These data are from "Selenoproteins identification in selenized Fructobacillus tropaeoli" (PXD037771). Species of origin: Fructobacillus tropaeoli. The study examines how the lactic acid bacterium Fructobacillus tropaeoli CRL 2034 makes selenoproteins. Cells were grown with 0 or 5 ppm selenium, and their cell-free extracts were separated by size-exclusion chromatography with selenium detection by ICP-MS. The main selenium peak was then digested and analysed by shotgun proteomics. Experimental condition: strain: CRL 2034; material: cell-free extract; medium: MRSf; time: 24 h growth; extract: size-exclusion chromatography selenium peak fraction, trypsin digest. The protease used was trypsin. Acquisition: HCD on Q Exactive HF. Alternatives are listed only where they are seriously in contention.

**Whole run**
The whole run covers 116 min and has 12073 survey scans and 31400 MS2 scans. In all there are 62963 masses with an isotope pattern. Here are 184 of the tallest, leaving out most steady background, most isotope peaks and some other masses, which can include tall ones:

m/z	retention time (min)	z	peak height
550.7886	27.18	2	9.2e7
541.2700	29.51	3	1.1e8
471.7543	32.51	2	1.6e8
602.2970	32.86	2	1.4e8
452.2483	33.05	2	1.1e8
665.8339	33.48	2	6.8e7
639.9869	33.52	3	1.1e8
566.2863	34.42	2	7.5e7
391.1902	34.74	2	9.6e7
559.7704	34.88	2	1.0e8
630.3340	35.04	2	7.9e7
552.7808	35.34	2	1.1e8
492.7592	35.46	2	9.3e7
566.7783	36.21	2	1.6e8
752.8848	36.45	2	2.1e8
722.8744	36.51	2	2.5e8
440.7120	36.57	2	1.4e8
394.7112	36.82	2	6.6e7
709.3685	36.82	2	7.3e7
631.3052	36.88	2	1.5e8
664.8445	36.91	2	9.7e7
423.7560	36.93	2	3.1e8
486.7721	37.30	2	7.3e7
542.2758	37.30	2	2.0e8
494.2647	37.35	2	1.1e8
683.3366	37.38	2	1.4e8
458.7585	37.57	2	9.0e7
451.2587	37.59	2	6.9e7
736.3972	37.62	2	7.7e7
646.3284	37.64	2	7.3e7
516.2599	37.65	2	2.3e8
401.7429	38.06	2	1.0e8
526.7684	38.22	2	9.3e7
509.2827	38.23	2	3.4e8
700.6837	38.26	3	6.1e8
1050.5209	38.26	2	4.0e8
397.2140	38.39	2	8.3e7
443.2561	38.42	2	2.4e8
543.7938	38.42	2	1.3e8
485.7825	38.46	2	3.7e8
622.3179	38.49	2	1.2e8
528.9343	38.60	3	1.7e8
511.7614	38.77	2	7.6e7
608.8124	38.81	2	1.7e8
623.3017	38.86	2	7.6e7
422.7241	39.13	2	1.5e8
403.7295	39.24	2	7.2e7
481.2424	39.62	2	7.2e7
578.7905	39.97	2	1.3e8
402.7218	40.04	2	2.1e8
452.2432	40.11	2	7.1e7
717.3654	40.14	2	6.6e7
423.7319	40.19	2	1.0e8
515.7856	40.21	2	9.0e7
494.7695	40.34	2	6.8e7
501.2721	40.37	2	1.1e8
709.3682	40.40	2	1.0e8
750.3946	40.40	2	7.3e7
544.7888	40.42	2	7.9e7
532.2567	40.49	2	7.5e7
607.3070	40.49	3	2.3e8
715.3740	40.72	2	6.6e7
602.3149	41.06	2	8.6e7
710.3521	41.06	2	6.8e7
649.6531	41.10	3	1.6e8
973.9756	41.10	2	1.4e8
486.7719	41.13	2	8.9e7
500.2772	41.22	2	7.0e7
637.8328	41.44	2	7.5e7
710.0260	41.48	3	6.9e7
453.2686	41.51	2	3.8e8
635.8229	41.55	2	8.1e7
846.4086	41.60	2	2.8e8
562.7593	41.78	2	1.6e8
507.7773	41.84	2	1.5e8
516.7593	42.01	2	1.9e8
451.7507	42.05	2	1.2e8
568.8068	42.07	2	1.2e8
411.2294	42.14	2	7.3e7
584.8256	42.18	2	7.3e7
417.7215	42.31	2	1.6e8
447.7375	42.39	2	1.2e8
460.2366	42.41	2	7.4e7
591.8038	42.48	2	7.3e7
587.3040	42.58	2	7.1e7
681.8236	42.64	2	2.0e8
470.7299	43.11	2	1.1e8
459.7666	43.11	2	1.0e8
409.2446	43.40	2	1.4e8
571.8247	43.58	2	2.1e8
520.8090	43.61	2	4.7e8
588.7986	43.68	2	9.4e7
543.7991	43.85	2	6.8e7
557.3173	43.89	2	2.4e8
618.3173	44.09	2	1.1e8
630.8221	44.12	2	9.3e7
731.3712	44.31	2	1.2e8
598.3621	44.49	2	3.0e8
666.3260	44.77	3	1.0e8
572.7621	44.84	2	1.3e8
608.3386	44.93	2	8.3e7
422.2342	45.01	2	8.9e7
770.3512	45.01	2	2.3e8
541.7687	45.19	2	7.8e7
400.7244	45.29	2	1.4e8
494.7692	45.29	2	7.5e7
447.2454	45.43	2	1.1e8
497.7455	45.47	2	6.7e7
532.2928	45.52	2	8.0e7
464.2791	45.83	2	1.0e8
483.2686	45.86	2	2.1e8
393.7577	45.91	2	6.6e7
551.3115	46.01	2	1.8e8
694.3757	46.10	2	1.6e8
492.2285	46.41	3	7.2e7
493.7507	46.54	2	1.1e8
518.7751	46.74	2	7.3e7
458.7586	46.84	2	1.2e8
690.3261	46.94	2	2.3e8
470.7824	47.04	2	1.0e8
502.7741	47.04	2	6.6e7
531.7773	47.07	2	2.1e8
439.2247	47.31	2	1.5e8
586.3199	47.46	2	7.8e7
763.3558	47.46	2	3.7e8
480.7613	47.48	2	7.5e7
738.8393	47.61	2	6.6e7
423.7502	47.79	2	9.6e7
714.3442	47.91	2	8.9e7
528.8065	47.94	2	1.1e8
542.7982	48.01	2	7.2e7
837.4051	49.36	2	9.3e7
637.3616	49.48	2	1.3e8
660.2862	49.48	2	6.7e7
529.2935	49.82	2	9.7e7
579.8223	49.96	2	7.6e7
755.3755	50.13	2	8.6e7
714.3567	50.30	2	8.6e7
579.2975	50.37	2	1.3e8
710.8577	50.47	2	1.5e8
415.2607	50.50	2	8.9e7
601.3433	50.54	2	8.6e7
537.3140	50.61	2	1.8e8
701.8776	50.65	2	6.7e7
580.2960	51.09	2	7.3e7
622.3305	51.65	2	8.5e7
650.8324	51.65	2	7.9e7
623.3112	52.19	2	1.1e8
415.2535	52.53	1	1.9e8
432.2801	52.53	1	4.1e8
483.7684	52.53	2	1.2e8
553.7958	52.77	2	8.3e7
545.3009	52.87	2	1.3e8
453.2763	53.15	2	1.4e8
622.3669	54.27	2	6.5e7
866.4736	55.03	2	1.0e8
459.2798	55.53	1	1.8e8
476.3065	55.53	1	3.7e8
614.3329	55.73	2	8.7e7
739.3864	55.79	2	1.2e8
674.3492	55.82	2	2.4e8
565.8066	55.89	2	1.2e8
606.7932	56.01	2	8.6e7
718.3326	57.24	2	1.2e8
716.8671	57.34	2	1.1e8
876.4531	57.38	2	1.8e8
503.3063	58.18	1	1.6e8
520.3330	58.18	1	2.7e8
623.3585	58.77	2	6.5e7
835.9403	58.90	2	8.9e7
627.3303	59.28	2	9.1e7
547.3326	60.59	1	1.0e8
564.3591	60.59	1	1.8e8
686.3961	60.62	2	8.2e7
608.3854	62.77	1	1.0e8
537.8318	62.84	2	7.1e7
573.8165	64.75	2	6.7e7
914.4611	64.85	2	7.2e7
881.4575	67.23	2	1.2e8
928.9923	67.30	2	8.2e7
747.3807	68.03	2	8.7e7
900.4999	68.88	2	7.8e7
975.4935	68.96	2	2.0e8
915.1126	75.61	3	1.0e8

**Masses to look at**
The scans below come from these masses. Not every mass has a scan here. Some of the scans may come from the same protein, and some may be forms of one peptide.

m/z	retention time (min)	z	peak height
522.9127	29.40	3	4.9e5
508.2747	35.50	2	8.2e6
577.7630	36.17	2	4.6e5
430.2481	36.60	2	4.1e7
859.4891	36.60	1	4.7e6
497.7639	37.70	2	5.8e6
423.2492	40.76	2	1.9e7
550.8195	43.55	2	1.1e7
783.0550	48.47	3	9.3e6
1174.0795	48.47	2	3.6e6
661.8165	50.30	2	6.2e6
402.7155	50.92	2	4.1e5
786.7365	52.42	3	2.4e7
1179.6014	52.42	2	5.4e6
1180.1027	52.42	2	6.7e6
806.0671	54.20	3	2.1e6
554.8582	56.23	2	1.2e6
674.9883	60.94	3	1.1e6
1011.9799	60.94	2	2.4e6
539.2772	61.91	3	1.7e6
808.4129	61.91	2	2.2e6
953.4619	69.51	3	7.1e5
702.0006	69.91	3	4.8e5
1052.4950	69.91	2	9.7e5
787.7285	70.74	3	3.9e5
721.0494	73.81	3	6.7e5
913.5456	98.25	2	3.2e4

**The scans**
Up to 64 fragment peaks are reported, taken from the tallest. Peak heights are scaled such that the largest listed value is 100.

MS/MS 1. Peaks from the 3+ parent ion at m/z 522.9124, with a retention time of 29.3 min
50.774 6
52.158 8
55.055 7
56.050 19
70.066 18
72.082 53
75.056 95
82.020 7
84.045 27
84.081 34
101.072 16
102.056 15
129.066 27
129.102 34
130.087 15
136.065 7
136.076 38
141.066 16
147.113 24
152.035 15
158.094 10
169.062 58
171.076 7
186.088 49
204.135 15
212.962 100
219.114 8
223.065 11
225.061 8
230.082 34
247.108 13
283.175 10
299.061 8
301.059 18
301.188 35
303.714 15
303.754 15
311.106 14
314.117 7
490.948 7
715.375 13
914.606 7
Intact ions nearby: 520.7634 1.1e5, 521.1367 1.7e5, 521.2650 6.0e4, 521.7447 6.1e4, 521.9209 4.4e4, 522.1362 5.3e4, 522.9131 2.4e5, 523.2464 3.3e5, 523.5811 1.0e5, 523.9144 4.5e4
Peptide candidates:
1. GQYM(+15.99)QEVGDKNPGK | strong, 90%
Source protein: a variant or close relative of Malonyl CoA-acyl carrier protein transacylase (R53137_KAKDMLNK_00840, A0ABM9MUP9)
Marked peaks:
| m/z | ion |
|---|---|
| 70.07 | P immonium |
| 72.08 | V immonium |
| 84.05 | E-H2O immonium |
| 84.08 | K-NH3 immonium |
| 101.07 | Q immonium |
| 102.06 | E immonium |
| 129.10 | y1-H2O |
| 130.09 | y1-NH3 |
| 136.08 | Y immonium |
| 147.11 | y1 |
| 158.09 | a2 |
| 169.06 | b2-NH3 |
| 186.09 | b2 |
| 204.14 | y2 |
| 283.18 | y3-H2O |
| 301.19 | y3 |
| 715.38 | y7 |

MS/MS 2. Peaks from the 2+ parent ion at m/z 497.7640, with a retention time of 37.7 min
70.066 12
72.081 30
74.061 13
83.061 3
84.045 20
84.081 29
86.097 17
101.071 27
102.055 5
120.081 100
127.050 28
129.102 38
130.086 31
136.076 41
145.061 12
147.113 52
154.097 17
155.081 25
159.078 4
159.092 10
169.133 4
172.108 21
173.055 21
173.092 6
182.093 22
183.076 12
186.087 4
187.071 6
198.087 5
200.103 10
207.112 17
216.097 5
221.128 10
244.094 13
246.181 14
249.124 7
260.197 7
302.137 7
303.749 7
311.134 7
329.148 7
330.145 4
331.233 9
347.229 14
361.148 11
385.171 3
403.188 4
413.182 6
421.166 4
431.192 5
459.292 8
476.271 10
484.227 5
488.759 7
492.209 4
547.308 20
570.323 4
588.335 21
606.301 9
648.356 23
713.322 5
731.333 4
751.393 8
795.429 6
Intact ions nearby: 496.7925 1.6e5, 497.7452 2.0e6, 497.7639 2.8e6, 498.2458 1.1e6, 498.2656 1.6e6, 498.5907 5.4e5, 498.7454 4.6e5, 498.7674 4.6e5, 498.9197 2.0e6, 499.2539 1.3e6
Peptide candidates:
1. QAFTAETVK | very strong, 99%
Source protein: Malonyl CoA-acyl carrier protein transacylase (R53137_KAKDMLNK_00840, A0ABM9MUP9)
Marked peaks:
| m/z | ion |
|---|---|
| 72.08 | V immonium |
| 74.06 | T immonium |
| 84.05 | E-H2O immonium |
| 84.08 | K-NH3 immonium |
| 101.07 | a1 |
| 102.06 | E immonium |
| 120.08 | F immonium |
| 129.10 | y1-H2O |
| 130.09 | y1-NH3 |
| 147.11 | y1 |
| 155.08 | int(TA-H2O) |
| 172.11 | a2 |
| 173.09 | int(TA) |
| 182.09 | b2-H2O |
| 183.08 | b2-NH3 |
| 200.10 | b2 |
| 221.13 | int(FT-CO) |
| 246.18 | y2 |
| 249.12 | int(FT) |
| 302.14 | int(TAE) |
| 330.15 | b3-NH3 |
| 347.23 | y3 |
| 431.19 | b4-NH3 |
| 476.27 | y4 |
| 488.76 | prec-H2O^2 |
| 547.31 | y5 |
| 648.36 | y6 |
| 731.33 | b7-H2O |
| 795.43 | y7 |

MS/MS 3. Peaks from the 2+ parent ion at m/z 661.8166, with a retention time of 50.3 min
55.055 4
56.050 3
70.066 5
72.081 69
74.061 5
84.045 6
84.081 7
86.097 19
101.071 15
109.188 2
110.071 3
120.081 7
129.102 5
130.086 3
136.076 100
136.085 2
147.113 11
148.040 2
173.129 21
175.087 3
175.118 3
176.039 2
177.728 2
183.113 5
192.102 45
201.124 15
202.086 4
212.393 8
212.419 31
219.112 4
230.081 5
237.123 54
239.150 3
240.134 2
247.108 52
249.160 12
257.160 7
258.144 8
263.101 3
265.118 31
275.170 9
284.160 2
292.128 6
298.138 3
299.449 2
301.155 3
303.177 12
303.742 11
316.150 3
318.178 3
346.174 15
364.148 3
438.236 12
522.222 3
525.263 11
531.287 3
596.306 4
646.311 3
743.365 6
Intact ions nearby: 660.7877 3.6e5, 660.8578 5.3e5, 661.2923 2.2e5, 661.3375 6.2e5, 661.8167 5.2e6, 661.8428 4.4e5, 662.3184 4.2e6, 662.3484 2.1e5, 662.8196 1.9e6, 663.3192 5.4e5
Peptide candidates:
1. YTVTDFASYQK | very strong, 99%
Source protein: Malonyl CoA-acyl carrier protein transacylase (R53137_KAKDMLNK_00840, A0ABM9MUP9)
Marked peaks:
| m/z | ion |
|---|---|
| 72.08 | V immonium |
| 74.06 | T immonium |
| 84.05 | Q-NH3 immonium |
| 84.08 | K-NH3 immonium |
| 101.07 | Q immonium |
| 120.08 | F immonium |
| 129.10 | y1-H2O |
| 130.09 | y1-NH3 |
| 136.08 | Y immonium |
| 147.11 | y1 |
| 173.13 | int(TV-CO) |
| 183.11 | int(TV-H2O) |
| 201.12 | int(TV) |
| 219.11 | int(FA) |
| 237.12 | a2 |
| 247.11 | b2-H2O |
| 257.16 | y2-H2O |
| 258.14 | y2-NH3 |
| 263.10 | int(DF) |
| 265.12 | b2 |
| 275.17 | y2 |
| 292.13 | int(YQ) |
| 298.14 | int(VTD-H2O) |
| 316.15 | int(VTD) |
| 346.17 | b3-H2O |
| 364.15 | int(TDF) |
| 438.24 | y3 |
| 525.26 | y4 |
| 596.31 | y5 |
| 743.37 | y6 |

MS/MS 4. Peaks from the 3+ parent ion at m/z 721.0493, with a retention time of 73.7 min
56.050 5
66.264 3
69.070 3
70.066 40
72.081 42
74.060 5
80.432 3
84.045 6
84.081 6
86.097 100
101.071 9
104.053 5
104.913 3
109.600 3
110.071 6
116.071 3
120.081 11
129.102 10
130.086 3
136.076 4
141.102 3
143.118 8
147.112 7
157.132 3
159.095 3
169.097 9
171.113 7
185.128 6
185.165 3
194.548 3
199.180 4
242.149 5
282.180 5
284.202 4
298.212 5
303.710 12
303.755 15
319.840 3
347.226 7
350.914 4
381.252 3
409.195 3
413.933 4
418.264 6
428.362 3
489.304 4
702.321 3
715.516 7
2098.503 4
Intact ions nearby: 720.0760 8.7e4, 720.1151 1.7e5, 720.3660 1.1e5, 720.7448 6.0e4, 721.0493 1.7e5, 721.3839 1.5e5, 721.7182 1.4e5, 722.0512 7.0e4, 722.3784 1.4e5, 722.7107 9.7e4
Peptide candidates:
1. QTQYAQPAIVAMDAALAASLK | weak, 60%
2. none of these | weak, 40%
Source protein: Malonyl CoA-acyl carrier protein transacylase (R53137_KAKDMLNK_00840, A0ABM9MUP9), if the peptide is right
Marked peaks:
| m/z | ion |
|---|---|
| 70.07 | P immonium |
| 72.08 | V immonium |
| 74.06 | y1^2 |
| 84.05 | Q-NH3 immonium |
| 84.08 | K-NH3 immonium |
| 86.10 | L/I immonium |
| 101.07 | a1 |
| 104.05 | M immonium |
| 129.10 | y1-H2O |
| 130.09 | y1-NH3 |
| 136.08 | Y immonium |
| 141.10 | int(PA-CO) |
| 143.12 | int(VA-CO) |
| 147.11 | y1 |
| 157.13 | int(AI-CO) |
| 169.10 | int(PA) |
| 171.11 | int(VA) |
| 185.13 | int(AI) |
| 282.18 | int(PAI) |
| 347.23 | y3 |
| 418.26 | y4 |
| 489.30 | y5 |
| 702.32 | b6-H2O |

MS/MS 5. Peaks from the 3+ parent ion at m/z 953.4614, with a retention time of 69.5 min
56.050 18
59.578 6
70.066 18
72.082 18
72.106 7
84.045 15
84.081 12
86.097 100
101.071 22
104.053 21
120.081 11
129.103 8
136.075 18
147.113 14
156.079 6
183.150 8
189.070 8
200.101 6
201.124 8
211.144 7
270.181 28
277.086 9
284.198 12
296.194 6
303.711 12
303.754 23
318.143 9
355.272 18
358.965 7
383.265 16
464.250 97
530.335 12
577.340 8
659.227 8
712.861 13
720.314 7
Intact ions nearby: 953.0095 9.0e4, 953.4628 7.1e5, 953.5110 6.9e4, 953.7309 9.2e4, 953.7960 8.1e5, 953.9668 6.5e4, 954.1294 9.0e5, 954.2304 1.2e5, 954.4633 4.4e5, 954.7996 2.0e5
Peptide candidates:
1. VGLLFN(+0.98)GQGSQQAGMGTDLYENLPGYK | weak, 40%
2. VGLLFNGQGSQQAGMGTDLYEN(+0.98)LPGYK | very weak, 10%
3. none of these | weak, 50%
Source protein: Malonyl CoA-acyl carrier protein transacylase (R53137_KAKDMLNK_00840, A0ABM9MUP9), if the peptide is right
Marked peaks (best match):
| m/z | ion |
|---|---|
| 70.07 | P immonium |
| 72.08 | V immonium |
| 84.05 | E-H2O immonium |
| 84.08 | K-NH3 immonium |
| 86.10 | L/I immonium |
| 101.07 | Q immonium |
| 104.05 | M immonium |
| 120.08 | F immonium |
| 129.10 | a2 |
| 136.08 | Y immonium |
| 147.11 | y1 |
| 183.15 | int(LP-CO) |
| 189.07 | int(GM) |
| 200.10 | int(QA) |
| 211.14 | int(LP) |
| 270.18 | b3 |
| 284.20 | int(GLL) |
| 318.14 | int(PGY) |
| 355.27 | a4 |
| 383.27 | b4 |
| 464.25 | y4 |
| 530.34 | b5 |
| 577.34 | y5 |

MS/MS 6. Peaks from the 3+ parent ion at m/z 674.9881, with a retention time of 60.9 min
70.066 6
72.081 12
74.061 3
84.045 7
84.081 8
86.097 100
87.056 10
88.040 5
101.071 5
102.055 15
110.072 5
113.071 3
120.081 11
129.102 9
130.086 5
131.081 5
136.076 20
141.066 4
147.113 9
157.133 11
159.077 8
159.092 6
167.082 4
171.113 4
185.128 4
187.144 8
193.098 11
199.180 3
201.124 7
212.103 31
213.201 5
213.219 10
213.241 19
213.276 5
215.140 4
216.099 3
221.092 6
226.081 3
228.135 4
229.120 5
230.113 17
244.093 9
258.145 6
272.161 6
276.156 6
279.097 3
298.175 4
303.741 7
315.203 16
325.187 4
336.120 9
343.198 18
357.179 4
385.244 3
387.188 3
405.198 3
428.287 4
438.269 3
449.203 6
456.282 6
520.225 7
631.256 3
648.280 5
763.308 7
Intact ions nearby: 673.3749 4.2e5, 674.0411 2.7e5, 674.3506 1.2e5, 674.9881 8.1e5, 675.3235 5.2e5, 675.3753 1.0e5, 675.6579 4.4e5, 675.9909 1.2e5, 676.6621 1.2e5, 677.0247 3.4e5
Peptide candidates:
1. ASAILGYDLNELDQDEEK | very strong, 99%
Source protein: Malonyl CoA-acyl carrier protein transacylase (R53137_KAKDMLNK_00840, A0ABM9MUP9)
Marked peaks:
| m/z | ion |
|---|---|
| 74.06 | y1^2 |
| 84.05 | E-H2O immonium |
| 84.08 | K-NH3 immonium |
| 86.10 | L/I immonium |
| 87.06 | N immonium |
| 88.04 | D immonium |
| 101.07 | Q immonium |
| 102.06 | E immonium |
| 129.10 | y1-H2O |
| 130.09 | y1-NH3 |
| 131.08 | a2 |
| 136.08 | Y immonium |
| 141.07 | b2-H2O |
| 147.11 | y1 |
| 157.13 | int(AI-CO) |
| 159.08 | b2 |
| 171.11 | int(LG) |
| 185.13 | int(AI) |
| 193.10 | int(GY-CO) |
| 201.12 | int(DL-CO) |
| 212.10 | b3-H2O |
| 216.10 | int(NE-CO) |
| 221.09 | int(GY) |
| 226.08 | int(NE-H2O) |
| 228.14 | int(LN) |
| 229.12 | int(DL) |
| 230.11 | b3 |
| 244.09 | int(NE) |
| 258.15 | y2-H2O |
| 272.16 | int(SAI) |
| 276.16 | y2 |
| 279.10 | int(YD) |
| 315.20 | a4 |
| 325.19 | b4-H2O |
| 336.12 | int(GYD) |
| 343.20 | b4 |
| 357.18 | int(LNE) |
| 385.24 | int(SAIL) |
| 387.19 | y3-H2O |
| 405.20 | y3 |
| 428.29 | a5 |
| 438.27 | b5-H2O |
| 449.20 | int(LGYD) |
| 456.28 | b5 |
| 520.23 | y4 |
| 631.26 | y5-NH3 |
| 648.28 | y5 |
| 763.31 | y6 |

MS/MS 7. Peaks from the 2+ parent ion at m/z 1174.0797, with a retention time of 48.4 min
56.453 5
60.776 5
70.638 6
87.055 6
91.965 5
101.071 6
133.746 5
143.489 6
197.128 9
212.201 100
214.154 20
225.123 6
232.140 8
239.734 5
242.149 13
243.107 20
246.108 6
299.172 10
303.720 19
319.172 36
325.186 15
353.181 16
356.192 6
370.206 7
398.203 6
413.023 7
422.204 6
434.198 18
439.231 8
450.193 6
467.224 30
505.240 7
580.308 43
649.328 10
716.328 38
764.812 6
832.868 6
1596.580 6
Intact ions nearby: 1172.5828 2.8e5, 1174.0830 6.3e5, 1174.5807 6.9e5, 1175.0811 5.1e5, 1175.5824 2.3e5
Peptide candidates:
1. QLGANLSTSVGNTSTVTPNADSGR | strong, 90%
Source protein: Autotransporter adhesin (Hia) (R53137_KAKDMLNK_00105, A0ABM9MMB5)
Marked peaks:
| m/z | ion |
|---|---|
| 87.06 | N immonium |
| 101.07 | a1 |
| 214.15 | a2 |
| 225.12 | b2-NH3 |
| 232.14 | y2 |
| 242.15 | b2 |
| 243.11 | int(GAN) |
| 299.17 | b3 |
| 319.17 | y3 |
| 353.18 | b4-NH3 |
| 356.19 | int(LGAN) |
| 370.21 | b4 |
| 434.20 | y4 |
| 467.22 | b5-NH3 |
| 505.24 | y5 |
| 580.31 | b6-NH3 |
| 716.33 | y7 |

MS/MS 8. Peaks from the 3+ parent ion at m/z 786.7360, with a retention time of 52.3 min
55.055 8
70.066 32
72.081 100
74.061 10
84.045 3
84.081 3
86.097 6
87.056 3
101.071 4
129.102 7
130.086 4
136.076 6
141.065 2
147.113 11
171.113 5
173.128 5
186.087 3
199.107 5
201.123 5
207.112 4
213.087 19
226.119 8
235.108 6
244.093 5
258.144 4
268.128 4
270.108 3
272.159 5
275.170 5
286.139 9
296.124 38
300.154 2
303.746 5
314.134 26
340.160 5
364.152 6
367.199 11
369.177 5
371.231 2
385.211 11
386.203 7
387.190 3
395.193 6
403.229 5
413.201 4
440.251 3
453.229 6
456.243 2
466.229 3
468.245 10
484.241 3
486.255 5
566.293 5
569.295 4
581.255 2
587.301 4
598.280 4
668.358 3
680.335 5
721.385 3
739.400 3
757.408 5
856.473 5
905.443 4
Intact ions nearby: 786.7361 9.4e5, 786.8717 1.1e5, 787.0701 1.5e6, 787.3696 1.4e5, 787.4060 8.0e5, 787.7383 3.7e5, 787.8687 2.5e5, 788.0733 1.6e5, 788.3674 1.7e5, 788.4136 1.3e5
Peptide candidates:
1. TPTSVTVAVPDTVANPQNYQQK | very strong, 99%
Source protein: Autotransporter adhesin (Hia) (R53137_KAKDMLNK_00105, A0ABM9MMB5)
Marked peaks:
| m/z | ion |
|---|---|
| 70.07 | P immonium |
| 72.08 | V immonium |
| 74.06 | y1^2 |
| 84.05 | Q-NH3 immonium |
| 84.08 | K-NH3 immonium |
| 87.06 | N immonium |
| 101.07 | Q immonium |
| 129.10 | y1-H2O |
| 130.09 | y1-NH3 |
| 136.08 | Y immonium |
| 147.11 | y1 |
| 171.11 | a2 |
| 173.13 | int(VT-CO) |
| 186.09 | int(AN) |
| 199.11 | b2 |
| 201.12 | int(VT) |
| 213.09 | int(PD) |
| 226.12 | int(PQ) |
| 258.14 | y2-NH3 |
| 268.13 | int(PTS-H2O) |
| 272.16 | a3 |
| 275.17 | y2 |
| 286.14 | int(PTS) |
| 296.12 | int(PDT-H2O) |
| 300.15 | b3 |
| 314.13 | int(PDT) |
| 340.16 | int(NPQ) |
| 369.18 | b4-H2O |
| 371.23 | int(VTVA) |
| 386.20 | y3-NH3 |
| 387.19 | b4 |
| 403.23 | y3 |
| 413.20 | int(VPDT) |
| 453.23 | y7^2 |
| 468.25 | b5-H2O |
| 484.24 | int(PDTVA) |
| 486.26 | b5 |
| 566.29 | y4 |
| 569.30 | b6-H2O |
| 587.30 | b6 |
| 598.28 | int(PDTVAN) |
| 668.36 | b7-H2O |
| 680.34 | y5 |
| 739.40 | b8-H2O |
| 757.41 | b8 |
| 856.47 | b9 |
| 905.44 | y7 |

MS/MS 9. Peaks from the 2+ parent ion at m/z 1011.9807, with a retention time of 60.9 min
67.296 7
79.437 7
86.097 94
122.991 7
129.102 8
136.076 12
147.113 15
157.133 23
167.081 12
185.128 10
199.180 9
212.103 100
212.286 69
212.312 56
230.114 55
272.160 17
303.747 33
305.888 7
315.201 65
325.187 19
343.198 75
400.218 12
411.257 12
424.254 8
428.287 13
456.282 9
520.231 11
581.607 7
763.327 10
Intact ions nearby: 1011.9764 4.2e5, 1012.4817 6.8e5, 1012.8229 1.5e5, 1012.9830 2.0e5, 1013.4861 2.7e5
The same neutral mass as scan 6, in a different charge state and at about the same time. Recurring here: that scan's b3, b4, b5, y1 and y4.
Peptide candidates:
1. ASAILGYDLNELDQDEEK | strong, 90%
Source protein: Malonyl CoA-acyl carrier protein transacylase (R53137_KAKDMLNK_00840, A0ABM9MUP9)
Marked peaks:
| m/z | ion |
|---|---|
| 86.10 | L/I immonium |
| 129.10 | y1-H2O |
| 136.08 | Y immonium |
| 147.11 | y1 |
| 157.13 | int(AI-CO) |
| 185.13 | int(AI) |
| 212.10 | b3-H2O |
| 230.11 | b3 |
| 272.16 | int(SAI) |
| 315.20 | a4 |
| 325.19 | b4-H2O |
| 343.20 | b4 |
| 428.29 | a5 |
| 456.28 | b5 |
| 520.23 | y4 |

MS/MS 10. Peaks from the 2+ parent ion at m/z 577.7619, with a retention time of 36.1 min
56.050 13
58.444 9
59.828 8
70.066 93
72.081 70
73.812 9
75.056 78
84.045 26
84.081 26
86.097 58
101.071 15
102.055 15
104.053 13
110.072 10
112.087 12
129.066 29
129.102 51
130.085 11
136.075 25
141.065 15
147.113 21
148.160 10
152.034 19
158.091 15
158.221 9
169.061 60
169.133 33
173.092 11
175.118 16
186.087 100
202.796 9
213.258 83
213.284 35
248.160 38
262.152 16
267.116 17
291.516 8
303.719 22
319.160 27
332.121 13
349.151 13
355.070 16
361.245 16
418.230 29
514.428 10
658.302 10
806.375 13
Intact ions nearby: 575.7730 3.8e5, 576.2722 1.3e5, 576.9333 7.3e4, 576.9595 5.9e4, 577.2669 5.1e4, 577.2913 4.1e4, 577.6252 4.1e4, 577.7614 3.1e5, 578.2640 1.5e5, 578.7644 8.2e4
Peptide candidates:
1. GQYMQEVGDK | very strong, 99%
Source protein: a variant or close relative of Malonyl CoA-acyl carrier protein transacylase (R53137_KAKDMLNK_00840, A0ABM9MUP9)
Marked peaks:
| m/z | ion |
|---|---|
| 72.08 | V immonium |
| 84.05 | E-H2O immonium |
| 84.08 | K-NH3 immonium |
| 101.07 | Q immonium |
| 102.06 | E immonium |
| 104.05 | M immonium |
| 129.10 | y1-H2O |
| 130.09 | y1-NH3 |
| 136.08 | Y immonium |
| 147.11 | y1 |
| 158.09 | a2 |
| 169.06 | b2-NH3 |
| 186.09 | b2 |
| 319.16 | y3 |
| 332.12 | b3-NH3 |
| 349.15 | b3 |
| 418.23 | y4 |
| 658.30 | y6-NH3 |
| 806.38 | y7 |

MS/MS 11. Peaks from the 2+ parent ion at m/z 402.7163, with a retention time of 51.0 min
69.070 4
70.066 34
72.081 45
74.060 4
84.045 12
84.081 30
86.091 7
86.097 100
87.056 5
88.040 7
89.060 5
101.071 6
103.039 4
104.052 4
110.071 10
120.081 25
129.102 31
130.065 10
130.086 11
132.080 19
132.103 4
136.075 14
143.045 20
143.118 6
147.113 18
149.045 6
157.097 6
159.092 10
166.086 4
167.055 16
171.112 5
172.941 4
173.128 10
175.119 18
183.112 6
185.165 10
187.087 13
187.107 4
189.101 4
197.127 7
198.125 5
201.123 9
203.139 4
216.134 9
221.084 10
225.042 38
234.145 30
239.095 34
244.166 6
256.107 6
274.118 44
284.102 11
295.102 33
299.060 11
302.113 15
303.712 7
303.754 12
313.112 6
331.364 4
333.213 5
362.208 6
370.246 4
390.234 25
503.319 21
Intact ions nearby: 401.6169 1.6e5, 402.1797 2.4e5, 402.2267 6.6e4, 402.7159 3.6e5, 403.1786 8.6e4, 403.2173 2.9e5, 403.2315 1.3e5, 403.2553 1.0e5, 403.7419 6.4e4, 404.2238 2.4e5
Peptide candidates:
1. DWLGVSK | very strong, 98%
Source protein: Uracil-DNA glycosylase (Udg4) (R53137_KAKDMLNK_00107, A0ABM9MLZ1)
Marked peaks:
| m/z | ion |
|---|---|
| 72.08 | V immonium |
| 84.08 | K-NH3 immonium |
| 86.10 | L/I immonium |
| 88.04 | a1 |
| 129.10 | y1-H2O |
| 130.09 | y1-NH3 |
| 147.11 | y1 |
| 159.09 | W immonium |
| 187.11 | y4-NH3^2 |
| 216.13 | y2-H2O |
| 234.15 | y2 |
| 274.12 | a2 |
| 284.10 | b2-H2O |
| 302.11 | b2 |
| 333.21 | y3 |
| 390.23 | y4 |
| 503.32 | y5 |

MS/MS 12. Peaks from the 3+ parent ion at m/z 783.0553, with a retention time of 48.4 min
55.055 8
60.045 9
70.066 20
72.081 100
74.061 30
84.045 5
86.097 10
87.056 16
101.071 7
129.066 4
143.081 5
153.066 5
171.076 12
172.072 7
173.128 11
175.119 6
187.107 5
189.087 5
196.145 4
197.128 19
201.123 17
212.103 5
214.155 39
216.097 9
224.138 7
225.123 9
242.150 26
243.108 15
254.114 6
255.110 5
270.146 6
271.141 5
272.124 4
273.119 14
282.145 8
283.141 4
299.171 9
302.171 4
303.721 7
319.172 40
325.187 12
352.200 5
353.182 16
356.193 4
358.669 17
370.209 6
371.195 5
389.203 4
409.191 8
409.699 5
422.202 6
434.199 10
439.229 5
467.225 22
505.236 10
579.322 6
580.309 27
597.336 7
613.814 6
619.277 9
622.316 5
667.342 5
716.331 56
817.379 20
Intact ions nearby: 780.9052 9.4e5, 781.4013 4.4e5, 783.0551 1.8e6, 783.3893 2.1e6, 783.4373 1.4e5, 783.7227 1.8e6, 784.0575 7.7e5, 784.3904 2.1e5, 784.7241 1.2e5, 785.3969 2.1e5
Same neutral mass as scan 7, in a different charge state and at about the same time. Recurring here: that scan's b2, b3, b4, y3, y4, y5 and y7.
Peptide candidates:
1. QLGANLSTSVGNTSTVTPNADSGR | strong, 90%
Source protein: Autotransporter adhesin (Hia) (R53137_KAKDMLNK_00105, A0ABM9MMB5)
Marked peaks:
| m/z | ion |
|---|---|
| 60.05 | S immonium |
| 70.07 | P immonium |
| 72.08 | V immonium |
| 74.06 | T immonium |
| 84.05 | Q-NH3 immonium |
| 86.10 | L/I immonium |
| 87.06 | N immonium |
| 101.07 | a1 |
| 129.07 | int(GA) |
| 171.08 | int(ST-H2O) |
| 172.07 | int(GN) |
| 173.13 | int(LS-CO) |
| 175.12 | y1 |
| 187.11 | int(SV) |
| 189.09 | int(ST) |
| 201.12 | int(LS) |
| 212.10 | int(PN) |
| 214.16 | a2 |
| 216.10 | int(NT) |
| 224.14 | b2-H2O |
| 225.12 | b2-NH3 |
| 242.15 | b2 |
| 243.11 | int(GAN) |
| 255.11 | int(GNT-H2O) |
| 271.14 | int(VGN) |
| 273.12 | int(GNT) |
| 282.15 | b3-NH3 |
| 283.14 | int(PNA) |
| 299.17 | b3 |
| 302.17 | int(LST) |
| 319.17 | y3 |
| 352.20 | b4-H2O |
| 353.18 | b4-NH3 |
| 356.19 | int(LGAN) |
| 358.67 | y7^2 |
| 370.21 | b4 |
| 389.20 | int(LSTS) |
| 409.19 | y8^2 |
| 434.20 | y4 |
| 467.23 | b5-NH3 |
| 505.24 | y5 |
| 579.32 | b6-H2O |
| 580.31 | b6-NH3 |
| 597.34 | b6 |
| 619.28 | y6 |
| 667.34 | b7-NH3 |
| 716.33 | y7 |
| 817.38 | y8 |

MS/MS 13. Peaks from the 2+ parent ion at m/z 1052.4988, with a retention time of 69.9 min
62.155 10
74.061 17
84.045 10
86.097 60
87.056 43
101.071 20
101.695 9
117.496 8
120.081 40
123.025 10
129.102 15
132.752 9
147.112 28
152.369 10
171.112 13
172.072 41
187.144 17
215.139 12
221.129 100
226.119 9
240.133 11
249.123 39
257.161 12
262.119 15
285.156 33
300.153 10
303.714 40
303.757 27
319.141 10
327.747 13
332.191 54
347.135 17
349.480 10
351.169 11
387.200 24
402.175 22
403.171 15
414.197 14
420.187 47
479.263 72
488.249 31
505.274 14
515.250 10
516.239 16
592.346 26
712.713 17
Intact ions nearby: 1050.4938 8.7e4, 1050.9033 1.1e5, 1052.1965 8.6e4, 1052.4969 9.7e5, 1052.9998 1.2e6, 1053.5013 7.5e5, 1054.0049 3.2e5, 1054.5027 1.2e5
Peptide candidates:
1. TFNGLESFDSGDLEIFGQK | strong, 90%
Source protein: ATPase component (GlnQ) (FTRO_0070030, A0A3F3H4I4)
Marked peaks:
| m/z | ion |
|---|---|
| 74.06 | a1 |
| 84.05 | E-H2O immonium |
| 86.10 | L/I immonium |
| 87.06 | N immonium |
| 101.07 | Q immonium |
| 120.08 | F immonium |
| 129.10 | y1-H2O |
| 147.11 | y1 |
| 171.11 | int(GL) |
| 172.07 | int(NG) |
| 221.13 | a2 |
| 249.12 | b2 |
| 257.16 | y2-H2O |
| 262.12 | int(FN) |
| 285.16 | int(NGL) |
| 300.15 | int(GLE) |
| 319.14 | int(FNG) |
| 332.19 | y3 |
| 402.18 | b4-H2O |
| 414.20 | int(NGLE) |
| 420.19 | b4 |
| 479.26 | y4 |
| 516.24 | b5-NH3 |
| 592.35 | y5 |

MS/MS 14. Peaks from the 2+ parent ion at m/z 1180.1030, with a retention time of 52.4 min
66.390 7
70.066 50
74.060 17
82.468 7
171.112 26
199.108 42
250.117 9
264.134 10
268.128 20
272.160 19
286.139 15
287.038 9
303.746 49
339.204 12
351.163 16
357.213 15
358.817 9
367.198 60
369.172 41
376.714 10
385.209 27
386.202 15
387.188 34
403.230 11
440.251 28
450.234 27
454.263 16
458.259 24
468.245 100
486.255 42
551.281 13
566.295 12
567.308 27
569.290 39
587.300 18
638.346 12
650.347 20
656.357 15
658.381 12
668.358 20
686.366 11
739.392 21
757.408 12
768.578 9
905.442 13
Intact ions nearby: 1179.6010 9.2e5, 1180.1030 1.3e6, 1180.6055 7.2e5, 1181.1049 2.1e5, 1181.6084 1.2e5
Peptide candidates:
1. TPTSVTVAVPDTVANPQNYQQK selected as M+1 | strong, 85%
2. none of these | very weak, 15%
Source protein: Autotransporter adhesin (Hia) (R53137_KAKDMLNK_00105, A0ABM9MMB5)
Marked peaks:
| m/z | ion |
|---|---|
| 70.07 | P immonium |
| 74.06 | a1 |
| 171.11 | a2 |
| 199.11 | b2 |
| 268.13 | int(PTS-H2O) |
| 272.16 | a3 |
| 286.14 | int(PTS) |
| 369.17 | b4-H2O |
| 385.21 | int(PTSV) |
| 386.20 | y3-NH3 |
| 387.19 | b4 |
| 403.23 | y3 |
| 458.26 | a5 |
| 468.25 | b5-H2O |
| 486.26 | b5 |
| 566.30 | y4 |
| 569.29 | b6-H2O |
| 587.30 | b6 |
| 658.38 | a7 |
| 668.36 | b7-H2O |
| 686.37 | b7 |
| 739.39 | b8-H2O |
| 757.41 | b8 |
| 905.44 | y7 |

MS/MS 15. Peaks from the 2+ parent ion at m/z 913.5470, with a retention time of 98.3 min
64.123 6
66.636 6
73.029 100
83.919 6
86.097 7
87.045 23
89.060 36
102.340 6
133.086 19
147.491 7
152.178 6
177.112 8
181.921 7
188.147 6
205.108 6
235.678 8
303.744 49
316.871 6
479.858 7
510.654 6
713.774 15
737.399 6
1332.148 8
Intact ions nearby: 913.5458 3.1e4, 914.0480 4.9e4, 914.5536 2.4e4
Peptide candidates: none found

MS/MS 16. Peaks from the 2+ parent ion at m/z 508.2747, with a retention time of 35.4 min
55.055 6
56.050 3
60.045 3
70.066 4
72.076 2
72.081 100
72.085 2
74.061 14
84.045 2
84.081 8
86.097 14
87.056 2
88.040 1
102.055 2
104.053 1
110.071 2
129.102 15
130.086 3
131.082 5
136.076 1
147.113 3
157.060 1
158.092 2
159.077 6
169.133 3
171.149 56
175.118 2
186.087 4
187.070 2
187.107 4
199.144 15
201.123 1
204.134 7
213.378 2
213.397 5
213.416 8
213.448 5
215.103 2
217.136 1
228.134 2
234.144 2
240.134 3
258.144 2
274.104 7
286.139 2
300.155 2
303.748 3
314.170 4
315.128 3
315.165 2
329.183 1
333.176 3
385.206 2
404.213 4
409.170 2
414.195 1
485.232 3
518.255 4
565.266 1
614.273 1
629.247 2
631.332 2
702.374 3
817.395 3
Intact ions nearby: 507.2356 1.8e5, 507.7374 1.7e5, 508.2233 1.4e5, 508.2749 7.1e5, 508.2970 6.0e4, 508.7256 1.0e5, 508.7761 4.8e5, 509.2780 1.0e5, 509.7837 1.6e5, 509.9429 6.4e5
Peptide candidates:
1. VVDAINAEKG | very strong, 99%
Source protein: Malonyl CoA-acyl carrier protein transacylase (R53137_KAKDMLNK_00840, A0ABM9MUP9)
Marked peaks:
| m/z | ion |
|---|---|
| 72.08 | V immonium |
| 84.05 | E-H2O immonium |
| 84.08 | K-NH3 immonium |
| 86.10 | L/I immonium |
| 87.06 | N immonium |
| 88.04 | D immonium |
| 102.06 | E immonium |
| 158.09 | int(NA-CO) |
| 159.08 | int(DA-CO) |
| 171.15 | a2 |
| 186.09 | int(NA) |
| 187.07 | int(DA) |
| 187.11 | y2-NH3 |
| 199.14 | b2 |
| 204.13 | y2 |
| 215.10 | int(VD) |
| 228.13 | int(IN) |
| 240.13 | int(EK-H2O) |
| 258.14 | int(EK) |
| 286.14 | int(VDA) |
| 300.16 | int(DAI) |
| 314.17 | b3 |
| 315.13 | int(NAE) |
| 315.17 | y3-H2O |
| 329.18 | int(AEK) |
| 333.18 | y3 |
| 385.21 | b4 |
| 404.21 | y4 |
| 414.20 | int(DAIN) |
| 518.26 | y5 |
| 631.33 | y6 |
| 702.37 | y7 |
| 817.40 | y8 |

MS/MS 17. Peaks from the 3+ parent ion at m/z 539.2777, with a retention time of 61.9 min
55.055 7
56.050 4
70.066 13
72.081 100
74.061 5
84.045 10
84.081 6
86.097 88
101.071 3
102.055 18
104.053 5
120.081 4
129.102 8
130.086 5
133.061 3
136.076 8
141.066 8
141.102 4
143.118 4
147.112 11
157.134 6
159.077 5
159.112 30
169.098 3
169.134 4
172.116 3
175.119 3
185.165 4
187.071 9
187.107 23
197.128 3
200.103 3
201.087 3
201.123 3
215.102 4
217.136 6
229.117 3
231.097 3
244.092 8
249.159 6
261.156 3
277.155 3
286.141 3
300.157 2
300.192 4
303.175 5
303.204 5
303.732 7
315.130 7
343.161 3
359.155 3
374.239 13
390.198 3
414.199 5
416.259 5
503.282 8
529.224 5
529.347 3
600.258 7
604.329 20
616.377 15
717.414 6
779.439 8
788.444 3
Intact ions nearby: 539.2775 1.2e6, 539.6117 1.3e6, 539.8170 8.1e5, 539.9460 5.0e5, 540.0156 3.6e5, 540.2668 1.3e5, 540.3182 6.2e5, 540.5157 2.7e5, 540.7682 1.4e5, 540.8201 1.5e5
Peptide candidates:
1. ADVDQAVEALTEAGVK | very strong, 99%
Source protein: Malonyl CoA-acyl carrier protein transacylase (R53137_KAKDMLNK_00840, A0ABM9MUP9)
Marked peaks:
| m/z | ion |
|---|---|
| 72.08 | V immonium |
| 74.06 | y1^2 |
| 84.05 | E-H2O immonium |
| 84.08 | K-NH3 immonium |
| 86.10 | L/I immonium |
| 101.07 | Q immonium |
| 102.06 | E immonium |
| 129.10 | y1-H2O |
| 130.09 | y1-NH3 |
| 147.11 | y1 |
| 159.08 | a2 |
| 187.07 | b2 |
| 187.11 | int(DV-CO) |
| 200.10 | int(QA) |
| 201.09 | int(EA) |
| 201.12 | int(VE-CO) |
| 215.10 | int(DV) |
| 229.12 | int(VE) |
| 231.10 | int(TE) |
| 244.09 | int(DQ) |
| 286.14 | b3 |
| 300.16 | int(AVE) |
| 303.20 | y3 |
| 315.13 | int(DQA) |
| 343.16 | int(VDQ) |
| 359.16 | int(TEAG) |
| 374.24 | y4 |
| 414.20 | int(VDQA) |
| 503.28 | y5 |
| 529.22 | b5 |
| 600.26 | b6 |
| 604.33 | y6 |
| 717.41 | y7 |
| 788.44 | y8 |

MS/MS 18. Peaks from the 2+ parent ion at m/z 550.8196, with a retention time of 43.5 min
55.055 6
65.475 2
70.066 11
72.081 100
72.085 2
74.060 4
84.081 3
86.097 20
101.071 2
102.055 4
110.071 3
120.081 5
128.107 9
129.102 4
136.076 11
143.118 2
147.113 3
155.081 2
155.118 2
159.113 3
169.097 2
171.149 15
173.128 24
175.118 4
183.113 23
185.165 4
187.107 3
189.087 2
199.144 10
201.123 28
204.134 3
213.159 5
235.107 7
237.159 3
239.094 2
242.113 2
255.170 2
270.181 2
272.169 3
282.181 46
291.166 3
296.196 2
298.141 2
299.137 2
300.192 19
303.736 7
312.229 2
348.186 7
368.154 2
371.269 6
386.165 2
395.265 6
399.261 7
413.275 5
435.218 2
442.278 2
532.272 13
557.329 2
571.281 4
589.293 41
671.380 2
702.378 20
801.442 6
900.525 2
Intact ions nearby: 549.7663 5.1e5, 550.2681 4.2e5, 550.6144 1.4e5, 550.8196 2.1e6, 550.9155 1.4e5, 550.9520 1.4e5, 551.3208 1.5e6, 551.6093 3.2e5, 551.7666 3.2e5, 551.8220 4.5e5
Peptide candidates:
1. VTVVLGPSGSGK | very strong, 99%
Source protein: ATPase component (GlnQ) (FTRO_0070030, A0A3F3H4I4)
Marked peaks:
| m/z | ion |
|---|---|
| 70.07 | P immonium |
| 72.08 | V immonium |
| 74.06 | T immonium |
| 84.08 | K-NH3 immonium |
| 86.10 | L/I immonium |
| 129.10 | y1-H2O |
| 147.11 | y1 |
| 155.08 | int(GP) |
| 171.15 | int(VV-CO) |
| 173.13 | a2 |
| 183.11 | b2-H2O |
| 185.17 | int(VL-CO) |
| 187.11 | y2-NH3 |
| 199.14 | int(VV) |
| 201.12 | b2 |
| 204.13 | y2 |
| 213.16 | int(VL) |
| 242.11 | int(GPS) |
| 270.18 | int(VLG) |
| 282.18 | b3-H2O |
| 291.17 | y3 |
| 299.14 | int(GPSG) |
| 300.19 | b3 |
| 312.23 | int(VVL) |
| 348.19 | y4 |
| 386.17 | int(PSGSG) |
| 399.26 | b4 |
| 413.28 | int(TVVL) |
| 435.22 | y5 |
| 532.27 | y6 |
| 571.28 | y7-H2O |
| 589.29 | y7 |
| 702.38 | y8 |
| 801.44 | y9 |

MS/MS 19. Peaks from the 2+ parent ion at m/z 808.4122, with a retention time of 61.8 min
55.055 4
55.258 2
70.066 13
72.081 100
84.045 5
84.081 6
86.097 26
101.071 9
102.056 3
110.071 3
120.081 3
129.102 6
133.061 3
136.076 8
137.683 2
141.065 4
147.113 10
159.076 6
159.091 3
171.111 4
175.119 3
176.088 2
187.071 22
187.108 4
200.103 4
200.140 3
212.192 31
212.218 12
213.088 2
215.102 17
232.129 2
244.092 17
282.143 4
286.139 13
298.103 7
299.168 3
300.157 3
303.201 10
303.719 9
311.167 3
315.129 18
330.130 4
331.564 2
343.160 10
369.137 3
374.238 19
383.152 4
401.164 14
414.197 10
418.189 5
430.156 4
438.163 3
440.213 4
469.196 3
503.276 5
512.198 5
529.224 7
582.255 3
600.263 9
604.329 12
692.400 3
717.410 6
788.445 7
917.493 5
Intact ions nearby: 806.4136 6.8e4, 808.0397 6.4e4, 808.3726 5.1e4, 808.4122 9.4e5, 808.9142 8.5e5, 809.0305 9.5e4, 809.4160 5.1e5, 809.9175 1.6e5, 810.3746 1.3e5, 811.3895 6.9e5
The same neutral mass as scan 17, at another charge and at about the same time. Recurring here: scan 17's b6, y1, y3, y4, y5, y6, y7 and y8.
Peptide candidates:
1. ADVDQAVEALTEAGVK | very strong, 99%
Source protein: Malonyl CoA-acyl carrier protein transacylase (R53137_KAKDMLNK_00840, A0ABM9MUP9)
Marked peaks:
| m/z | ion |
|---|---|
| 72.08 | V immonium |
| 84.05 | E-H2O immonium |
| 84.08 | K-NH3 immonium |
| 86.10 | L/I immonium |
| 101.07 | Q immonium |
| 102.06 | E immonium |
| 129.10 | y1-H2O |
| 147.11 | y1 |
| 159.08 | a2 |
| 171.11 | int(AV) |
| 187.07 | b2 |
| 187.11 | int(DV-CO) |
| 200.10 | int(QA) |
| 215.10 | int(DV) |
| 244.09 | int(DQ) |
| 282.14 | int(AVE-H2O) |
| 286.14 | b3 |
| 299.17 | int(QAV) |
| 300.16 | int(AVE) |
| 303.20 | y3 |
| 315.13 | int(DQA) |
| 330.13 | int(DVD) |
| 343.16 | int(VDQ) |
| 374.24 | y4 |
| 383.15 | b4-H2O |
| 401.16 | b4 |
| 414.20 | int(VDQA) |
| 503.28 | y5 |
| 512.20 | b5-NH3 |
| 529.22 | b5 |
| 582.26 | b6-H2O |
| 600.26 | b6 |
| 604.33 | y6 |
| 717.41 | y7 |
| 788.45 | y8 |
| 917.49 | y9 |

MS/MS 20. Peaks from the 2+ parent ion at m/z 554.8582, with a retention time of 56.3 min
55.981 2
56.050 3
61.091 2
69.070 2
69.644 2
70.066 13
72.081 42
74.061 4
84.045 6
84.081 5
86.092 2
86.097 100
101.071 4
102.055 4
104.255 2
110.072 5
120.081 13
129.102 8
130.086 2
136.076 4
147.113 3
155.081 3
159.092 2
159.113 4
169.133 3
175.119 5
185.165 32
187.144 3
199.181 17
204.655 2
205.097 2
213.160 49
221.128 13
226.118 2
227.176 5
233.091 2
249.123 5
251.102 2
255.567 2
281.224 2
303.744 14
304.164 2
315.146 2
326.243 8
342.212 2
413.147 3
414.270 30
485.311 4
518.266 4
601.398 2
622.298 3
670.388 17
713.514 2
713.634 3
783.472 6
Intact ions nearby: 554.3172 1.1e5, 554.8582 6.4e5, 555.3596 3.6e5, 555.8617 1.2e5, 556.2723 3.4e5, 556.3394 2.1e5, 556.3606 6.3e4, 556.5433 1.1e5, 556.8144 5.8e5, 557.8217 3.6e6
Peptide candidates:
1. VLIIGQAPGLK | very strong, 99%
Source protein: Uracil-DNA glycosylase (Udg4) (R53137_KAKDMLNK_00107, A0ABM9MLZ1)
Marked peaks:
| m/z | ion |
|---|---|
| 70.07 | P immonium |
| 72.08 | V immonium |
| 84.05 | Q-NH3 immonium |
| 84.08 | K-NH3 immonium |
| 86.10 | L/I immonium |
| 101.07 | Q immonium |
| 129.10 | y1-H2O |
| 130.09 | y1-NH3 |
| 147.11 | y1 |
| 155.08 | int(PG) |
| 185.17 | a2 |
| 199.18 | int(LI-CO) |
| 213.16 | b2 |
| 226.12 | int(APG) |
| 227.18 | int(LI) |
| 326.24 | b3 |
| 414.27 | y4 |
| 485.31 | y5 |
| 670.39 | y7 |
| 783.47 | y8 |

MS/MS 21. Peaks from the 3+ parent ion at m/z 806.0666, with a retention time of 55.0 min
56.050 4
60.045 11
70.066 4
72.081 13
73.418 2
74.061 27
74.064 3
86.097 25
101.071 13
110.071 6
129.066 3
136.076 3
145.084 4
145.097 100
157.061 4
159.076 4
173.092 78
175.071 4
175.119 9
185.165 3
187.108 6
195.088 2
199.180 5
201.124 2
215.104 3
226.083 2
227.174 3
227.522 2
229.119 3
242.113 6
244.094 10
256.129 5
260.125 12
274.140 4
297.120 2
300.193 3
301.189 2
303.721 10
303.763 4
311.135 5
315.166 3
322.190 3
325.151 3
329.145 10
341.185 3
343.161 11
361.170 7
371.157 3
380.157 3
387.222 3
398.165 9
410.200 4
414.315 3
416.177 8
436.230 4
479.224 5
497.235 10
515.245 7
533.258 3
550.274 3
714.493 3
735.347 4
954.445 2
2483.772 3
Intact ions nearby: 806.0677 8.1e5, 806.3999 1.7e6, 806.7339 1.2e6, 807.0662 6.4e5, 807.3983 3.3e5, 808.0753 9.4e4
Peptide candidates:
1. TASSSVIIDGNGHTIDLGQNNFR | strong, 90%
Source protein: Autotransporter adhesin (Hia) (R53137_KAKDMLNK_00105, A0ABM9MMB5)
Marked peaks:
| m/z | ion |
|---|---|
| 60.05 | S immonium |
| 72.08 | V immonium |
| 74.06 | a1 |
| 86.10 | L/I immonium |
| 101.07 | Q immonium |
| 110.07 | H immonium |
| 145.10 | a2 |
| 157.06 | int(SS-H2O) |
| 159.08 | int(AS) |
| 173.09 | b2 |
| 175.07 | int(SS) |
| 175.12 | y1 |
| 187.11 | int(SV) |
| 195.09 | int(GH) |
| 199.18 | int(II-CO) |
| 201.12 | int(ID-CO) |
| 227.17 | int(II) |
| 229.12 | int(ID) |
| 242.11 | b3-H2O |
| 256.13 | int(SSV-H2O) |
| 260.13 | b3 |
| 274.14 | int(SSV) |
| 300.19 | int(SVI) |
| 322.19 | y2 |
| 329.15 | b4-H2O |
| 361.17 | int(SSSV) |
| 387.22 | int(SSVI) |
| 416.18 | b5-H2O |
| 436.23 | y3 |
| 515.25 | b6-H2O |
| 533.26 | b6 |
| 550.27 | y4 |
| 735.35 | y6 |

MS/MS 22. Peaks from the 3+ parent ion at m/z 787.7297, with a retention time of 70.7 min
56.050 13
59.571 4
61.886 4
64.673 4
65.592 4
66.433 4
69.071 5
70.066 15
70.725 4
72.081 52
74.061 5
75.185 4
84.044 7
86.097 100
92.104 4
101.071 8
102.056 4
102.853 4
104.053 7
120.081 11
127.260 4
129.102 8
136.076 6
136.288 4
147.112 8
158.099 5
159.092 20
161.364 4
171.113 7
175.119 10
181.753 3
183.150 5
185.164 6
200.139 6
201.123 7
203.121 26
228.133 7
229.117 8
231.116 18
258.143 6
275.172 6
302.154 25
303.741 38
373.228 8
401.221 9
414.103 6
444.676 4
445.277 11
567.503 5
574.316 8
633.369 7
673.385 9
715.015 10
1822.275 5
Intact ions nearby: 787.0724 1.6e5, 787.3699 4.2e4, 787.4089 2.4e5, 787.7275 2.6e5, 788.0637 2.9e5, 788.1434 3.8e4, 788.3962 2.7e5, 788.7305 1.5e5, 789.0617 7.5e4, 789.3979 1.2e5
Peptide candidates:
1. MVAVLDDNQDM(+15.99)IVEVVEGLQK | strong, 90%
Source protein: Malonyl CoA-acyl carrier protein transacylase (R53137_KAKDMLNK_00840, A0ABM9MUP9)
Marked peaks:
| m/z | ion |
|---|---|
| 72.08 | V immonium |
| 74.06 | y1^2 |
| 84.04 | E-H2O immonium |
| 86.10 | L/I immonium |
| 101.07 | Q immonium |
| 102.06 | E immonium |
| 104.05 | M immonium |
| 129.10 | y1-H2O |
| 147.11 | y1 |
| 171.11 | int(VA) |
| 201.12 | int(LD-CO) |
| 203.12 | a2 |
| 229.12 | int(LD) |
| 231.12 | b2 |
| 258.14 | y2-NH3 |
| 275.17 | y2 |
| 302.15 | b3 |
| 373.23 | a4 |
| 401.22 | b4 |
| 445.28 | y4 |
| 574.32 | y5 |
| 673.39 | y6 |

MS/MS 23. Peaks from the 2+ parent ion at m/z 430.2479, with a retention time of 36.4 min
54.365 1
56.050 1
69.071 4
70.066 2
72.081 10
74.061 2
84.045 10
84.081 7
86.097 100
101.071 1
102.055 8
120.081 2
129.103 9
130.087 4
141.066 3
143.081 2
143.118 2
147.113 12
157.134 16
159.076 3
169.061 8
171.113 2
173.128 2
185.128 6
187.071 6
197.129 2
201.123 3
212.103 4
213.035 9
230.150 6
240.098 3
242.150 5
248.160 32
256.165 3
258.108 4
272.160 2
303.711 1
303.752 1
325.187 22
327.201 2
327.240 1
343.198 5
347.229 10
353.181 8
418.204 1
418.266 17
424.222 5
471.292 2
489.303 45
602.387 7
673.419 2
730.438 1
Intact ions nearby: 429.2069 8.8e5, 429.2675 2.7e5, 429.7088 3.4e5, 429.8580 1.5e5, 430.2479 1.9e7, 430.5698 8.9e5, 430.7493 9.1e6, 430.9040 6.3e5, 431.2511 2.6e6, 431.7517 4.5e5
Peptide candidates:
1. DAALAASLK | very strong, 99%
Source protein: Malonyl CoA-acyl carrier protein transacylase (R53137_KAKDMLNK_00840, A0ABM9MUP9)
Marked peaks:
| m/z | ion |
|---|---|
| 84.08 | K-NH3 immonium |
| 86.10 | L/I immonium |
| 129.10 | y1-H2O |
| 130.09 | y1-NH3 |
| 143.08 | int(AA) |
| 147.11 | y1 |
| 157.13 | int(AL-CO) |
| 159.08 | a2 |
| 169.06 | b2-H2O |
| 185.13 | int(AL) |
| 187.07 | b2 |
| 201.12 | y4-NH3^2 |
| 240.10 | b3-H2O |
| 256.17 | int(AAL) |
| 258.11 | b3 |
| 272.16 | int(ASL) |
| 327.20 | int(AALA) |
| 343.20 | int(LAAS) |
| 347.23 | y3 |
| 353.18 | b4-H2O |
| 418.27 | y4 |
| 424.22 | b5-H2O |
| 471.29 | y5-H2O |
| 489.30 | y5 |
| 602.39 | y6 |
| 673.42 | y7 |

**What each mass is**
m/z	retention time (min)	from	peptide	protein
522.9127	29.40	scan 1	GQYM(+15.99)QEVGDKNPGK	a variant or close relative of Malonyl CoA-acyl carrier protein transacylase (A0ABM9MUP9)
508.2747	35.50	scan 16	VVDAINAEKG	Malonyl CoA-acyl carrier protein transacylase (A0ABM9MUP9)
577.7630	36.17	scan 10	GQYMQEVGDK	a variant or close relative of Malonyl CoA-acyl carrier protein transacylase (A0ABM9MUP9)
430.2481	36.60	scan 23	DAALAASLK	Malonyl CoA-acyl carrier protein transacylase (A0ABM9MUP9)
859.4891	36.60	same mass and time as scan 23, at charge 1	DAALAASLK	Malonyl CoA-acyl carrier protein transacylase (A0ABM9MUP9)
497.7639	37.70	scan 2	QAFTAETVK	Malonyl CoA-acyl carrier protein transacylase (A0ABM9MUP9)
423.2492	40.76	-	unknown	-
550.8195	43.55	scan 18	VTVVLGPSGSGK	ATPase component (GlnQ) (A0A3F3H4I4)
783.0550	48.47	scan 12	QLGANLSTSVGNTSTVTPNADSGR	Autotransporter adhesin (Hia) (A0ABM9MMB5)
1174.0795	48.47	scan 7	QLGANLSTSVGNTSTVTPNADSGR	Autotransporter adhesin (Hia) (A0ABM9MMB5)
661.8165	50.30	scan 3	YTVTDFASYQK	Malonyl CoA-acyl carrier protein transacylase (A0ABM9MUP9)
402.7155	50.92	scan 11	DWLGVSK	Uracil-DNA glycosylase (Udg4) (A0ABM9MLZ1)
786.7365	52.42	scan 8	TPTSVTVAVPDTVANPQNYQQK	Autotransporter adhesin (Hia) (A0ABM9MMB5)
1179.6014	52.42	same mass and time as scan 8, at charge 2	TPTSVTVAVPDTVANPQNYQQK	Autotransporter adhesin (Hia) (A0ABM9MMB5)
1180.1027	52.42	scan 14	TPTSVTVAVPDTVANPQNYQQK selected as M+1	Autotransporter adhesin (Hia) (A0ABM9MMB5)
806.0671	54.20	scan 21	TASSSVIIDGNGHTIDLGQNNFR	Autotransporter adhesin (Hia) (A0ABM9MMB5)
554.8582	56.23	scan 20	VLIIGQAPGLK	Uracil-DNA glycosylase (Udg4) (A0ABM9MLZ1)
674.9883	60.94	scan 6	ASAILGYDLNELDQDEEK	Malonyl CoA-acyl carrier protein transacylase (A0ABM9MUP9)
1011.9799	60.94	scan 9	ASAILGYDLNELDQDEEK	Malonyl CoA-acyl carrier protein transacylase (A0ABM9MUP9)
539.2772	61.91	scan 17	ADVDQAVEALTEAGVK	Malonyl CoA-acyl carrier protein transacylase (A0ABM9MUP9)
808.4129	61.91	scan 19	ADVDQAVEALTEAGVK	Malonyl CoA-acyl carrier protein transacylase (A0ABM9MUP9)
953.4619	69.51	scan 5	VGLLFN(+0.98)GQGSQQAGMGTDLYENLPGYK (only a guess)	Malonyl CoA-acyl carrier protein transacylase (A0ABM9MUP9), if the peptide is right
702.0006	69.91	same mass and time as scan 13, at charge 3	TFNGLESFDSGDLEIFGQK	ATPase component (GlnQ) (A0A3F3H4I4)
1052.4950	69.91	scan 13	TFNGLESFDSGDLEIFGQK	ATPase component (GlnQ) (A0A3F3H4I4)
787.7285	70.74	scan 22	MVAVLDDNQDM(+15.99)IVEVVEGLQK	Malonyl CoA-acyl carrier protein transacylase (A0ABM9MUP9)
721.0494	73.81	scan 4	QTQYAQPAIVAMDAALAASLK (uncertain)	Malonyl CoA-acyl carrier protein transacylase (A0ABM9MUP9), if the peptide is right
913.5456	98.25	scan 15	unknown	-

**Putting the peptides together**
- Scans 1, 2, 3, 6, 9, 10, 16, 17, 19, 22 and 23: 9 peptides of Malonyl CoA-acyl carrier protein transacylase (R53137_KAKDMLNK_00840, A0ABM9MUP9) or of its close relatives. Scans 4 and 5 may belong here too.
- Scans 7, 8, 12, 14 and 21: 3 peptides of Autotransporter adhesin (Hia) (R53137_KAKDMLNK_00105, A0ABM9MMB5). These scans cover residues 317-340, 355-376 and 416-438 of its 458 residues.
- Scans 11 and 20: 2 peptides of Uracil-DNA glycosylase (Udg4) (R53137_KAKDMLNK_00107, A0ABM9MLZ1). These scans cover residues 33-43 and 61-67 of its 192 residues.
- Scans 13 and 18: 2 peptides of ATPase component (GlnQ) (FTRO_0070030, A0A3F3H4I4). These scans cover residues 33-44 and 50-68 of its 246 residues.